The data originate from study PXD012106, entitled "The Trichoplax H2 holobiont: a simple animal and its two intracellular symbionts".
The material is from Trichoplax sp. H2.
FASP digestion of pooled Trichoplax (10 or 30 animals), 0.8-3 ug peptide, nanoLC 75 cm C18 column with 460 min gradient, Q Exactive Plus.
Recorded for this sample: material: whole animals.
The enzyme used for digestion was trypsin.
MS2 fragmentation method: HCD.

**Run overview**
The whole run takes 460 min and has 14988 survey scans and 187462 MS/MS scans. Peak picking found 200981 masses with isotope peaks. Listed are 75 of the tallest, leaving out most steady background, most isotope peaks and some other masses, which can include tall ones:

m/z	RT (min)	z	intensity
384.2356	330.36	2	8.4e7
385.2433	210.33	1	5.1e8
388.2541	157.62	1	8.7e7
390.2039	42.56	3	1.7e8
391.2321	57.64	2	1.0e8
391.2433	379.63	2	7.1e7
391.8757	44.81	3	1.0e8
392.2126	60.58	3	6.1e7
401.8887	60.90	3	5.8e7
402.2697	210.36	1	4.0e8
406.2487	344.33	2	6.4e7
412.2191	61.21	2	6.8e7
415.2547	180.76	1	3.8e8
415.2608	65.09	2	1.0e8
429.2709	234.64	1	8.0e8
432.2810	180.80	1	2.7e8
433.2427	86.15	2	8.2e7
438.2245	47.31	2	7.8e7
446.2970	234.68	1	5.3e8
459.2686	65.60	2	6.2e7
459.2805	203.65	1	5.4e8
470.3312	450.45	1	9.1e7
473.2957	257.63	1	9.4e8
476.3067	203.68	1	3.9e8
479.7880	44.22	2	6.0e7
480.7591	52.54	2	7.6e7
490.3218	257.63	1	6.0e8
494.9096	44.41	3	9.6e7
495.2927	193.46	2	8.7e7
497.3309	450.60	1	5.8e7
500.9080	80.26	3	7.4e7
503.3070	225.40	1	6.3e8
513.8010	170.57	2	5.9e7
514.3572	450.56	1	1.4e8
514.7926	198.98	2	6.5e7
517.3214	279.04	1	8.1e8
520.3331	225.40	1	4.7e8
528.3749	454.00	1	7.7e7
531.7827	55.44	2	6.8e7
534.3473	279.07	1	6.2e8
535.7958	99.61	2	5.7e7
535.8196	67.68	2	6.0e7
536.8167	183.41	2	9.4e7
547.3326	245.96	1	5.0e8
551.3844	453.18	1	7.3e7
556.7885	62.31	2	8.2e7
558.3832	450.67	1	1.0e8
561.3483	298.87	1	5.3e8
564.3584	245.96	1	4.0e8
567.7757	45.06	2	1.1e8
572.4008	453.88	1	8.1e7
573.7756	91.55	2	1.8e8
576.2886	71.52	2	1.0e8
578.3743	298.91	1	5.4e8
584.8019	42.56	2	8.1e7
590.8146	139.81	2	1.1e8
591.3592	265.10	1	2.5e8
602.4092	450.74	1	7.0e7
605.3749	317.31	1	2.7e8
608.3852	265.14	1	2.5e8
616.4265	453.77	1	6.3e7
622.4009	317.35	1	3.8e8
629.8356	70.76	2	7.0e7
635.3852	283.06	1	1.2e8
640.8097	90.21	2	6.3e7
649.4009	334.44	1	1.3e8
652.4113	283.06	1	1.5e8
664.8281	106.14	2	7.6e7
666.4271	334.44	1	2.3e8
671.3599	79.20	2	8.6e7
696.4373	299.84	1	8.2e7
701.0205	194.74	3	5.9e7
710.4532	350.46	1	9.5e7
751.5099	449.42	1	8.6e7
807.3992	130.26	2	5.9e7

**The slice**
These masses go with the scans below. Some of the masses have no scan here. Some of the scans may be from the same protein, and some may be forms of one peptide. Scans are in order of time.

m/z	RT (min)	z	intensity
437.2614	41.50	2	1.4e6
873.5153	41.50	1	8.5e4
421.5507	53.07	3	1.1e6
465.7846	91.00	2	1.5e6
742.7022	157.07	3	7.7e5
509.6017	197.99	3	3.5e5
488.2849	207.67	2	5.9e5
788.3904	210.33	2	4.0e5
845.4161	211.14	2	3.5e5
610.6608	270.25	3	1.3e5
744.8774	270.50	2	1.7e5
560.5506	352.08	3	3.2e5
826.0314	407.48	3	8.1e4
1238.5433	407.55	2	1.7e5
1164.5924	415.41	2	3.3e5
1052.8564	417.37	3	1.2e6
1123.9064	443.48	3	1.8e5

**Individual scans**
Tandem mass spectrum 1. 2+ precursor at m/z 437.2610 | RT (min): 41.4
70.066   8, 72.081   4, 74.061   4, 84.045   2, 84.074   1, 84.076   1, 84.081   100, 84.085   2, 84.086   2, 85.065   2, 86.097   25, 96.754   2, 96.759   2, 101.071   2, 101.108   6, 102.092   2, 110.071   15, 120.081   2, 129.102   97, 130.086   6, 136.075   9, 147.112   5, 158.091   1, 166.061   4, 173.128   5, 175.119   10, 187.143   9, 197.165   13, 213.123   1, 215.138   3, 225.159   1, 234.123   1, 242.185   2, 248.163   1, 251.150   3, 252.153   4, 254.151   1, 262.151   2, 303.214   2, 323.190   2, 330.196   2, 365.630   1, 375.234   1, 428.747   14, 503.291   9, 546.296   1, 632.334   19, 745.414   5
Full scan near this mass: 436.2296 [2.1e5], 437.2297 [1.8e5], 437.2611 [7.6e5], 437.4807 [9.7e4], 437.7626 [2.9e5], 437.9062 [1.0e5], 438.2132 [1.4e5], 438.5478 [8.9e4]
Candidates:
* KIEQLSR (highly likely)
Identified fragments:
m/z 84.045: E-H2O immonium
m/z 84.081: K-NH3 immonium
m/z 86.097: L/I immonium
m/z 101.071: Q immonium
m/z 101.108: a1
m/z 158.091: y1-NH3
m/z 175.119: y1
m/z 225.159: b2-NH3
m/z 242.185: b2
m/z 252.153: y4++
m/z 262.151: y2
m/z 375.234: y3
m/z 428.747: prec-NH3++
m/z 503.291: y4
m/z 632.334: y5
m/z 745.414: y6

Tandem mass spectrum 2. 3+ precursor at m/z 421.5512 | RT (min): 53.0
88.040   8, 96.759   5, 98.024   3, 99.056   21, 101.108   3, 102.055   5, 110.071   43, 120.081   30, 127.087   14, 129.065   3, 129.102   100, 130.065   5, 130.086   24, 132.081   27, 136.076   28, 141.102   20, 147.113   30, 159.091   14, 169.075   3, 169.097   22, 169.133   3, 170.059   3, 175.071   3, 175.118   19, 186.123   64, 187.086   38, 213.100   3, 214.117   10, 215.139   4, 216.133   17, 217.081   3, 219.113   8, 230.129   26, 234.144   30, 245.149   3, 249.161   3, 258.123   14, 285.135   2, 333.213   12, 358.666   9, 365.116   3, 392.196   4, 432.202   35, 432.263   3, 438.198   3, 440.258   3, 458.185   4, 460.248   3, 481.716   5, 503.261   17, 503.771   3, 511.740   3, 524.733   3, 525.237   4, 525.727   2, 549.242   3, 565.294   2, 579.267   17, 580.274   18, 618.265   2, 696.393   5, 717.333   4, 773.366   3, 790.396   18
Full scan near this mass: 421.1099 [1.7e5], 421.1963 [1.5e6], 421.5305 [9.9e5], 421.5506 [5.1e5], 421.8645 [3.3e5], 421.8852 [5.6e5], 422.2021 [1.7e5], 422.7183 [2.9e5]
Candidates: not identified

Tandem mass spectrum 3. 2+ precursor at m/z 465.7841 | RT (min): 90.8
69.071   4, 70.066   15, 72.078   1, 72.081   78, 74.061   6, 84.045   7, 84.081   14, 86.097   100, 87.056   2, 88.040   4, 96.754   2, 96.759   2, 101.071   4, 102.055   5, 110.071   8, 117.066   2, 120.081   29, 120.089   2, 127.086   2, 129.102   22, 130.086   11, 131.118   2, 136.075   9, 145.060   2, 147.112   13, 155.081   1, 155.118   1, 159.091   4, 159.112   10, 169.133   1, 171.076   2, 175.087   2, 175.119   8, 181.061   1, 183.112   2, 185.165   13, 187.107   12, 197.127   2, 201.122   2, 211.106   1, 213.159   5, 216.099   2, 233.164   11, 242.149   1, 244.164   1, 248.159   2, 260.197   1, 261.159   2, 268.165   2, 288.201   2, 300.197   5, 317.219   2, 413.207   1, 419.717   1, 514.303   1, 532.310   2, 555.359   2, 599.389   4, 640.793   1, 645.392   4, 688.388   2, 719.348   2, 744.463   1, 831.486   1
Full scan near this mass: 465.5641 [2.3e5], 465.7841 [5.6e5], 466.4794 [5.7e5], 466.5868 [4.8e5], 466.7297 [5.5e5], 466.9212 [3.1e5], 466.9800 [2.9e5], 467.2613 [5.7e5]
Candidates:
* VSVINTAVK (almost certain)
Identified fragments:
m/z 72.081: V immonium
m/z 74.061: T immonium
m/z 84.081: K-NH3 immonium
m/z 86.097: L/I immonium
m/z 87.056: N immonium
m/z 129.102: y1-H2O
m/z 130.086: y1-NH3
m/z 147.112: y1
m/z 159.112: a2
m/z 185.165: int. VI-CO
m/z 187.107: b2
m/z 201.122: y4-NH3++
m/z 213.159: int. VI
m/z 216.099: int. NT
m/z 268.165: b3-H2O
m/z 300.197: y3-NH3
m/z 317.219: y3
m/z 514.303: y5-H2O
m/z 532.310: y5
m/z 645.392: y6
m/z 744.463: y7
m/z 831.486: y8

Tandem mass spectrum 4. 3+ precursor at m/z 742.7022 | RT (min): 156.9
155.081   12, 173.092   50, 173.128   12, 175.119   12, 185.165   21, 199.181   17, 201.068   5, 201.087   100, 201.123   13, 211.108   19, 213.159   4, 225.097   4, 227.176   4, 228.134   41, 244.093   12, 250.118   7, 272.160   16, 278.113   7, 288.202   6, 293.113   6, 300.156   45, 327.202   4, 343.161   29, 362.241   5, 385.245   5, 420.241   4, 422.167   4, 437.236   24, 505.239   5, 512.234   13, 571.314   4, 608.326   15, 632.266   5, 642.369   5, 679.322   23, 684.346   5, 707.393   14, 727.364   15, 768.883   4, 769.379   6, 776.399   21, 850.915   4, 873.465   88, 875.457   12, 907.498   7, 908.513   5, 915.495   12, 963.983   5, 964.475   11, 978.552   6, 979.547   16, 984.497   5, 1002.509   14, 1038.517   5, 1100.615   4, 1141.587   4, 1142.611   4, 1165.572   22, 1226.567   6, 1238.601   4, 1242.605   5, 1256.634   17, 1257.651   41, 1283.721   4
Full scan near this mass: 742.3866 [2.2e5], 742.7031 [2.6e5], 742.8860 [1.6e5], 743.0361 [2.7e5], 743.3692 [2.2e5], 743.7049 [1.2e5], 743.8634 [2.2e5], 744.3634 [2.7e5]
Candidates:
* AEVINYSGNIYEPPTTDSKK (highly likely)
Identified fragments:
m/z 173.092: a2
m/z 185.165: int. VI-CO
m/z 201.087: b2
m/z 213.159: int. VI
m/z 228.134: int. IN
m/z 250.118: int. NY-CO
m/z 272.160: a3
m/z 278.113: int. NY
m/z 293.113: int. YE
m/z 300.156: b3
m/z 327.202: int. VIN
m/z 362.241: y3
m/z 422.167: int. NYSG
m/z 437.236: y8++
m/z 512.234: int. PPTTD
m/z 768.883: y14++
m/z 769.379: y14++ isotope
m/z 873.465: y8
m/z 963.983: y17++
m/z 984.497: y9-H2O
m/z 1002.509: y9
m/z 1165.572: y10

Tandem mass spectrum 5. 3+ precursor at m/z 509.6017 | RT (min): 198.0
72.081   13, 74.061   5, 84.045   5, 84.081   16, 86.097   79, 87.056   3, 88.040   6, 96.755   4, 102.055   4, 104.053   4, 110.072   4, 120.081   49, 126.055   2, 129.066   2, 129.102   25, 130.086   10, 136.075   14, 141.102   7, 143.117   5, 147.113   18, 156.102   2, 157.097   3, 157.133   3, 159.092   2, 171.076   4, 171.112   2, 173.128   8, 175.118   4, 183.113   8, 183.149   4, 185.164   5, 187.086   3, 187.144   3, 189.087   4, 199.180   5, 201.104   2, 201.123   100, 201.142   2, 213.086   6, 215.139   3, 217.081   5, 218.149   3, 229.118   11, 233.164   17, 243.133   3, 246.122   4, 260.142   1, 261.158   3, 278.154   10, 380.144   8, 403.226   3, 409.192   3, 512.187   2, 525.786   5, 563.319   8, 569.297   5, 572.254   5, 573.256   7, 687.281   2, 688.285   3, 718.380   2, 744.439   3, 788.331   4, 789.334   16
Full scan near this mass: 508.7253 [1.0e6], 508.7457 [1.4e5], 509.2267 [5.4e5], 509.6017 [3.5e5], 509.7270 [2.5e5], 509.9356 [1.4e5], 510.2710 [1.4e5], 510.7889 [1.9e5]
Candidates:
* FLESPDFKPFTAK (almost certain)
Identified fragments:
m/z 74.061: y1++
m/z 84.045: E-H2O immonium
m/z 84.081: K-NH3 immonium
m/z 86.097: L/I immonium
m/z 88.040: D immonium
m/z 102.055: E immonium
m/z 120.081: F immonium
m/z 129.102: y1-H2O
m/z 130.086: y1-NH3
m/z 147.113: y1
m/z 189.087: int. ES-CO
m/z 201.123: y2-NH3
m/z 213.086: int. PD
m/z 215.139: int. LE-CO
m/z 217.081: int. ES
m/z 218.149: y2
m/z 233.164: a2
m/z 243.133: int. LE
m/z 261.158: b2
m/z 525.786: y9++
m/z 563.319: y5
m/z 569.297: y10++
Another precursor seems to contribute: DLTDYMMK, 2+, precursor 508.73. Ions: b2 229.118, y2 278.154, y3 409.192, y4 572.254, y5 687.281, y6 788.331

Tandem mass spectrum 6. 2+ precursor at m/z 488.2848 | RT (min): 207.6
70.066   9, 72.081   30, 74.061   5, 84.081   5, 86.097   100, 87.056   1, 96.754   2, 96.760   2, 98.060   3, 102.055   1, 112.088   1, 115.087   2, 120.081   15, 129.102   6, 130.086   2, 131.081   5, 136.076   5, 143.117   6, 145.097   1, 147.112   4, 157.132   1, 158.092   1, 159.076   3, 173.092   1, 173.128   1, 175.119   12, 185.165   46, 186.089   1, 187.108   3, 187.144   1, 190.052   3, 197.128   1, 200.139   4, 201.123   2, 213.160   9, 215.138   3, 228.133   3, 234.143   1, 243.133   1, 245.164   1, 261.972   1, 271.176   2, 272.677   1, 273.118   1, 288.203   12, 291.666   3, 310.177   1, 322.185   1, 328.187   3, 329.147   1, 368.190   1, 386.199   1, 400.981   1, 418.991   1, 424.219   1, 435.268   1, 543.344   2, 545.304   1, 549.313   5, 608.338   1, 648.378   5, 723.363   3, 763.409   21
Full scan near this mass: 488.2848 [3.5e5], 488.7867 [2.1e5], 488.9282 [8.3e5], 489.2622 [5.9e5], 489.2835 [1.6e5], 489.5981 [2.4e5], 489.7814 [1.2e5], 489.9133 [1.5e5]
Candidates:
* LVDVNIFR (almost certain)
Identified fragments:
m/z 72.081: V immonium
m/z 86.097: L/I immonium
m/z 87.056: N immonium
m/z 112.088: R-NH3 immonium
m/z 120.081: F immonium
m/z 158.092: y1-NH3
m/z 175.119: y1
m/z 185.165: a2
m/z 200.139: int. NI-CO
m/z 213.160: b2
m/z 228.133: int. NI
m/z 310.177: b3-H2O
m/z 322.185: y2
m/z 328.187: b3
m/z 329.147: int. DVN
m/z 435.268: y3
m/z 549.313: y4
m/z 648.378: y5
m/z 763.409: y6
Another precursor seems to contribute: SAGGIITAADLANYK, 3+, precursor 488.93. Ions: y1 147.112, b2 159.076, b4 273.118, b5 386.199, y3 424.219, y5 608.338, y6 723.363

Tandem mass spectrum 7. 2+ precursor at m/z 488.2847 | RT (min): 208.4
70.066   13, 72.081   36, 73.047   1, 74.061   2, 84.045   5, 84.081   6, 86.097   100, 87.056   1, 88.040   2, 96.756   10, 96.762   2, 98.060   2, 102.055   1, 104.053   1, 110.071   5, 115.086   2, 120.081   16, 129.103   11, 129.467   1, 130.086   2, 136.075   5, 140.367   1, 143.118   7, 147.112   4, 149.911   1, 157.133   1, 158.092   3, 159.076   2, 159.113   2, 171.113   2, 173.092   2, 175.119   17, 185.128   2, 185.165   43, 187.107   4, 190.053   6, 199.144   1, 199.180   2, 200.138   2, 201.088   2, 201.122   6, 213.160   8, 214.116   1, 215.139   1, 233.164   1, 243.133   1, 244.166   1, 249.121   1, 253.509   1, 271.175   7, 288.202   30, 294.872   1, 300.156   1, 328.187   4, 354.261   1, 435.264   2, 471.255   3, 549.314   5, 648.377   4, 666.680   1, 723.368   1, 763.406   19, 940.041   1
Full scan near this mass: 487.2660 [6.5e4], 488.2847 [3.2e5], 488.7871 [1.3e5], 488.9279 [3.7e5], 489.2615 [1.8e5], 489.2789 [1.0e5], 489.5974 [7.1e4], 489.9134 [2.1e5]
The same precursor as scan 6. Shared peaks include that scan's b2, b3, y1, y3, y4, y5 and y6.
Candidates:
* LVDVNIFR (highly likely)
Identified fragments:
m/z 72.081: V immonium
m/z 86.097: L/I immonium
m/z 87.056: N immonium
m/z 88.040: D immonium
m/z 120.081: F immonium
m/z 158.092: y1-NH3
m/z 175.119: y1
m/z 185.165: a2
m/z 213.160: b2
m/z 328.187: b3
m/z 435.264: y3
m/z 549.314: y4
m/z 648.377: y5
m/z 763.406: y6

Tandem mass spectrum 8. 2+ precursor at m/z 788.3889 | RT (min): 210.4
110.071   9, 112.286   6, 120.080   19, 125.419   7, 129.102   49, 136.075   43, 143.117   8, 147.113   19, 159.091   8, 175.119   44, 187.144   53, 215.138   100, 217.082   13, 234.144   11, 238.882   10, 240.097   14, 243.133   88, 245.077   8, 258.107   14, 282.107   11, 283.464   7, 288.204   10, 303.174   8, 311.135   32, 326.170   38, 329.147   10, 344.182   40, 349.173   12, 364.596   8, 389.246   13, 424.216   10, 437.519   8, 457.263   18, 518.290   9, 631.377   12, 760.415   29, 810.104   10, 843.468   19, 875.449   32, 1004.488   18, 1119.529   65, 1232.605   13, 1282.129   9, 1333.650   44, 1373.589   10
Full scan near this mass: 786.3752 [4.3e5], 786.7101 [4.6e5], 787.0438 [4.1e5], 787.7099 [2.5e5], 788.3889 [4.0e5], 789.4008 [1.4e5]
Candidates:
* LETLDEDELETIR (almost certain)
Identified fragments:
m/z 175.119: y1
m/z 215.138: a2
m/z 217.082: int. DE-CO
m/z 243.133: b2
m/z 245.077: int. DE
m/z 288.204: y2
m/z 326.170: b3-H2O
m/z 344.182: b3
m/z 389.246: y3
m/z 457.263: b4
m/z 518.290: y4
m/z 631.377: y5
m/z 760.415: y6
m/z 875.449: y7
m/z 1004.488: y8
m/z 1119.529: y9
m/z 1232.605: y10
m/z 1333.650: y11

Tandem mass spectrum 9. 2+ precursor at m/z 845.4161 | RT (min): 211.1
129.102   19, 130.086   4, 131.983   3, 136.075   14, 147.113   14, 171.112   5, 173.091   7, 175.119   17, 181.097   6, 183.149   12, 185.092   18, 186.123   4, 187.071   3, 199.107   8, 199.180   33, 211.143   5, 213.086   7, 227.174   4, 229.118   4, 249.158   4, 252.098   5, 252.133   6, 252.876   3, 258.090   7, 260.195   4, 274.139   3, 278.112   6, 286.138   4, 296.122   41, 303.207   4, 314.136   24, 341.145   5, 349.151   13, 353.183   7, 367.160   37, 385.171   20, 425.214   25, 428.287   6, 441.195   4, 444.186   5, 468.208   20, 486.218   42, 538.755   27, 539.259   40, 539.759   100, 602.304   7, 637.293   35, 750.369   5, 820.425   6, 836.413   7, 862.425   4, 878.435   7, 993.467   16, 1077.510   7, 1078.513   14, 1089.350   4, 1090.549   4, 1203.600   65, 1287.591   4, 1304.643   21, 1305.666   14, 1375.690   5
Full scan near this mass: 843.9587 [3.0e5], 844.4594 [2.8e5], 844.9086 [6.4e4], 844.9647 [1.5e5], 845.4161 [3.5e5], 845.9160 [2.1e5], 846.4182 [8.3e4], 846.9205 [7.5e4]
Candidates: no reliable match

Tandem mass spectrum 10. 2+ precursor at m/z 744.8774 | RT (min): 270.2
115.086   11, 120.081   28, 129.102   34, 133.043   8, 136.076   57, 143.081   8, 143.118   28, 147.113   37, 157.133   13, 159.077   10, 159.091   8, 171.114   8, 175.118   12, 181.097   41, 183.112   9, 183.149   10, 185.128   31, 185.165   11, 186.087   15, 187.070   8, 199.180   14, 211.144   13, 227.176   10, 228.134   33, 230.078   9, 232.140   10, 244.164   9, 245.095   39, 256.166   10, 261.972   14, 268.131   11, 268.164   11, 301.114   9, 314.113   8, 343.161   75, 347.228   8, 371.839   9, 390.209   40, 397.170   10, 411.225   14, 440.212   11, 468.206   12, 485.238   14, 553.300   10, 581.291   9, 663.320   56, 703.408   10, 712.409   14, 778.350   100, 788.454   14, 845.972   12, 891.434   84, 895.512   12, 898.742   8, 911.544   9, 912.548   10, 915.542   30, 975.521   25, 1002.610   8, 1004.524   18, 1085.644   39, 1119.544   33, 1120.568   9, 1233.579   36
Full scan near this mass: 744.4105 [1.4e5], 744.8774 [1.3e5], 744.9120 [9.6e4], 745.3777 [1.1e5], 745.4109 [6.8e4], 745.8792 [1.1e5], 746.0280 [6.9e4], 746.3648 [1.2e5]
Candidates:
* AALNDLIDC(+57.02)ISAGR (almost certain)
Identified fragments:
m/z 115.086: a2
m/z 133.043: C(cam) immonium
m/z 143.081: b2
m/z 175.118: y1
m/z 232.140: y2
m/z 256.166: b3
m/z 343.161: int. LND
m/z 390.209: y4
m/z 468.206: b5-NH3
m/z 485.238: b5
m/z 581.291: b6-NH3
m/z 663.320: y6
m/z 778.350: y7
m/z 891.434: y8
m/z 1004.524: y9
m/z 1119.544: y10
m/z 1233.579: y11

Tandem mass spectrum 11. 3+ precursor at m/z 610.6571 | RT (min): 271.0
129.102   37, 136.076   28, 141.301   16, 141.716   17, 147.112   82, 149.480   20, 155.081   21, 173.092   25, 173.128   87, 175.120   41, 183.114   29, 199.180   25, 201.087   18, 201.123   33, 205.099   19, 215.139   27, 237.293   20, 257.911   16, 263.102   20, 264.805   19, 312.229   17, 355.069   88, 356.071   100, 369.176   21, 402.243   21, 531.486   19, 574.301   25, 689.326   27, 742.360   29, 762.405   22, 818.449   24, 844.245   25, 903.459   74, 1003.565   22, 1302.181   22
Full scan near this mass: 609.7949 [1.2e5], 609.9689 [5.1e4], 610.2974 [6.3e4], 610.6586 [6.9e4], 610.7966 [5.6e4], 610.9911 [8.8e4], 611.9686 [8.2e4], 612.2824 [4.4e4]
Candidates: no reliable match

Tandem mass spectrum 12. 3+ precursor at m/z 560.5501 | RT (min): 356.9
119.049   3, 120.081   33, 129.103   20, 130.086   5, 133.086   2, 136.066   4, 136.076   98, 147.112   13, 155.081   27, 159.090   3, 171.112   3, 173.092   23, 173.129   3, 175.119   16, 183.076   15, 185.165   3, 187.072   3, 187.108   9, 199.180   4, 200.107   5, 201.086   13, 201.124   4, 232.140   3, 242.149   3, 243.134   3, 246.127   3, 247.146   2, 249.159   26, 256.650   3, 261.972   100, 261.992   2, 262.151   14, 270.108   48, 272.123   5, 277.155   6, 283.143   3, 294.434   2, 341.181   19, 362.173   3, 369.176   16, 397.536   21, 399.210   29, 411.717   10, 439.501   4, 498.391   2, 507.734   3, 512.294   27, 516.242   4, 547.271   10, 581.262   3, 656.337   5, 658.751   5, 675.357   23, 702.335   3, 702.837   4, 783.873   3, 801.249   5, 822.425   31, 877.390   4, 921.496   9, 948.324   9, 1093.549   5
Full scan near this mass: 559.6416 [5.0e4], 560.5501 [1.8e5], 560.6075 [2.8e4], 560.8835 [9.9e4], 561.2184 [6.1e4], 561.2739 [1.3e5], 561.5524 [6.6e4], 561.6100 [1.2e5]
Candidates: unidentified

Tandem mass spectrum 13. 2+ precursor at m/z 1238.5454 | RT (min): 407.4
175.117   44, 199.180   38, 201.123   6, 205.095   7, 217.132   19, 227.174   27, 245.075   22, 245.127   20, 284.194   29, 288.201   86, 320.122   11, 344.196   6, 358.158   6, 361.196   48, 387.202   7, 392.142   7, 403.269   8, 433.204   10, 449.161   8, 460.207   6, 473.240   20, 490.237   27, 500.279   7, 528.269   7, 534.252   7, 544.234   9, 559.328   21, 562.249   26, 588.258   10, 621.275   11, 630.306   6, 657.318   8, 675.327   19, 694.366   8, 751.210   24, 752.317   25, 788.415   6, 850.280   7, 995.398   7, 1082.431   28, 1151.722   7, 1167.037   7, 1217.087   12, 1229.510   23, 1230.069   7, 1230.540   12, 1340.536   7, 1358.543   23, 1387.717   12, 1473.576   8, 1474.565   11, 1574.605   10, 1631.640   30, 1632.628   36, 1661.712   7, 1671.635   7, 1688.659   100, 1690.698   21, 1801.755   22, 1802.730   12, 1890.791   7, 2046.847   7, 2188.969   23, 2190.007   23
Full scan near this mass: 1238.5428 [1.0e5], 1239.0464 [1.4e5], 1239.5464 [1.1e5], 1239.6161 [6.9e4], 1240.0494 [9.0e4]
Candidates:
* IIGFDELGGTDEFSNEMMEWR (almost certain)
Identified fragments:
m/z 175.117: y1
m/z 199.180: a2
m/z 205.095: int. GF
m/z 227.174: b2
m/z 245.075: int. DE
m/z 284.194: b3
m/z 320.122: int. GFD
m/z 358.158: int. DEL
m/z 361.196: y2
m/z 392.142: int. FDE
m/z 433.204: int. IGFD
m/z 449.161: int. GFDE
m/z 490.237: y3
m/z 621.275: y4
m/z 657.318: b6-H2O
m/z 675.327: b6
m/z 752.317: y5
m/z 788.415: b7
m/z 995.398: y7
m/z 1082.431: y8
m/z 1229.510: y9
m/z 1340.536: y10-H2O
m/z 1358.543: y10
m/z 1473.576: y11
m/z 1574.605: y12
m/z 1631.640: y13
m/z 1671.635: y14-NH3
m/z 1688.659: y14
m/z 1801.755: y15

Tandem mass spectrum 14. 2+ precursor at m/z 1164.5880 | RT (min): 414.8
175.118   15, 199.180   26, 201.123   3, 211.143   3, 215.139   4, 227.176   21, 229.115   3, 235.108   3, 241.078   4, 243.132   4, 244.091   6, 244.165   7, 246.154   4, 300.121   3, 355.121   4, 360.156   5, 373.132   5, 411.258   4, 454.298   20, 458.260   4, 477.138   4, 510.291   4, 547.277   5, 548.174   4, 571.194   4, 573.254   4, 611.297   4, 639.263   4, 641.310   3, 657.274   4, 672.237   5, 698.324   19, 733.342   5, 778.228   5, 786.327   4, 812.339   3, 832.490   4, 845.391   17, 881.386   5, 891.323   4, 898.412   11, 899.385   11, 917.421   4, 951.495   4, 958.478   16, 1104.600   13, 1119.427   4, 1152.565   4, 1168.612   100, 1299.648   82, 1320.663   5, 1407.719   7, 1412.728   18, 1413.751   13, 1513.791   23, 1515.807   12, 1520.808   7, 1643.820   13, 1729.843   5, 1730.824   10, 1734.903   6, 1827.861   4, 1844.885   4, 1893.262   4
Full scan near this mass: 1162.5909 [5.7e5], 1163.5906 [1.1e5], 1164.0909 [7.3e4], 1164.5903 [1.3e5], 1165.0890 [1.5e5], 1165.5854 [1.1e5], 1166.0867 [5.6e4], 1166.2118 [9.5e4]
Candidates:
* LIEENSETIMPILFSC(+57.02)LYR (almost certain)
Identified fragments:
m/z 175.118: y1
m/z 199.180: a2
m/z 211.143: int. PI
m/z 215.139: int. TI
m/z 227.176: b2
m/z 235.108: int. FS
m/z 243.132: int. IE
m/z 244.091: int. EN
m/z 355.121: int. EEN-H2O
m/z 373.132: int. EEN
m/z 611.297: y4
m/z 698.324: y5
m/z 845.391: y6
m/z 898.412: b8-H2O
m/z 899.385: b8-NH3
m/z 958.478: y7
m/z 1168.612: y9
m/z 1299.648: y10
m/z 1412.728: y11
m/z 1513.791: y12
m/z 1729.843: y14

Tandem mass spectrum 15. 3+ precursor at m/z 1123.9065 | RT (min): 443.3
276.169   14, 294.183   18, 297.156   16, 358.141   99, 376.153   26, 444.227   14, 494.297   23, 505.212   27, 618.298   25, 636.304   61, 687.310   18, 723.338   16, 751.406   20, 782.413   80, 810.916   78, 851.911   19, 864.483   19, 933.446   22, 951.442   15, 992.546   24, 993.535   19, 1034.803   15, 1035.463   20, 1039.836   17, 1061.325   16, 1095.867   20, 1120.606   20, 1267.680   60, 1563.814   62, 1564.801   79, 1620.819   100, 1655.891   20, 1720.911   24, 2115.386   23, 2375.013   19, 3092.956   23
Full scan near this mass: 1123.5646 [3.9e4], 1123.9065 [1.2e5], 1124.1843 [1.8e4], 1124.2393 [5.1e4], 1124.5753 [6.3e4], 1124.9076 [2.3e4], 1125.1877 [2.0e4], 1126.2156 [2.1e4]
Candidates:
* EVM(+15.99)FLSEVEEILDVVGPAQFQQIQESLFK isolated at M+1 (highly likely)
Identified fragments:
m/z 276.169: y2-H2O
m/z 294.183: y2
m/z 297.156: int. PAQ
m/z 358.141: b3-H2O
m/z 376.153: b3
m/z 444.227: int. PAQF
m/z 494.297: y4
m/z 505.212: b4-H2O
m/z 618.298: b5-H2O
m/z 636.304: b5
m/z 723.338: b6
m/z 751.406: y6
m/z 782.413: y13++
m/z 810.916: y14++
m/z 864.483: y7
m/z 933.446: b8-H2O
m/z 951.442: b8
m/z 992.546: y8
m/z 1120.606: y9
m/z 1267.680: y10
m/z 1563.814: y13
m/z 1620.819: y14

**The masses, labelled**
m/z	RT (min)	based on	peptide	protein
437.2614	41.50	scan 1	KIEQLSR	Serine/threonine protein phosphatase 2A regulatory subunit (B3RZ35)
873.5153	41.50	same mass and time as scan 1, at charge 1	KIEQLSR	Serine/threonine protein phosphatase 2A regulatory subunit (B3RZ35)
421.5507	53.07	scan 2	unknown	-
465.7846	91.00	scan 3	VSVINTAVK	Serine/threonine protein phosphatase 2A regulatory subunit (B3RZ35)
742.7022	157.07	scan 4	AEVINYSGNIYEPPTTDSKK	Thioredoxin domain-containing protein 9 (B3RW97)
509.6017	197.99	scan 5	FLESPDFKPFTAK	Serine/threonine protein phosphatase 2A regulatory subunit (B3RZ35)
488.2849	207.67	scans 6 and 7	LVDVNIFR	Serine/threonine protein phosphatase 2A regulatory subunit (B3RZ35)
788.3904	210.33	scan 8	LETLDEDELETIR	Thioredoxin domain-containing protein 9 (B3RW97)
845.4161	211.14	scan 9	unknown	-
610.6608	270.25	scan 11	unknown	-
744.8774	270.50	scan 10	AALNDLIDC(+57.02)ISAGR	Serine/threonine protein phosphatase 2A regulatory subunit (B3RZ35)
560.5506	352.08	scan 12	unknown	-
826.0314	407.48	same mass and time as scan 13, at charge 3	IIGFDELGGTDEFSNEMMEWR	Thioredoxin domain-containing protein 9 (B3RW97)
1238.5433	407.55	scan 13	IIGFDELGGTDEFSNEMMEWR	Thioredoxin domain-containing protein 9 (B3RW97)
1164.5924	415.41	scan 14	LIEENSETIMPILFSC(+57.02)LYR	Serine/threonine protein phosphatase 2A regulatory subunit (B3RZ35)
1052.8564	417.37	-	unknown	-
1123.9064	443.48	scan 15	EVM(+15.99)FLSEVEEILDVVGPAQFQQIQESLFK isolated at M+1	Serine/threonine protein phosphatase 2A regulatory subunit (B3RZ35)

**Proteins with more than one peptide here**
- Scans 1, 3, 5, 6, 7, 10, 14 and 15: 7 peptides of Serine/threonine protein phosphatase 2A regulatory subunit (TRIADDRAFT_57312, B3RZ35, Trichoplax adhaerens). These scans cover residues 87-95, 157-170, 184-191, 227-239, 384-412, 441-459 and 515-521 of its 533 residues.
- Scans 4, 8 and 13: 3 peptides of Thioredoxin domain-containing protein 9 (TRIADDRAFT_56672, B3RW97, Trichoplax adhaerens). These scans cover residues 31-43, 153-173 and 177-196 of its 217 residues.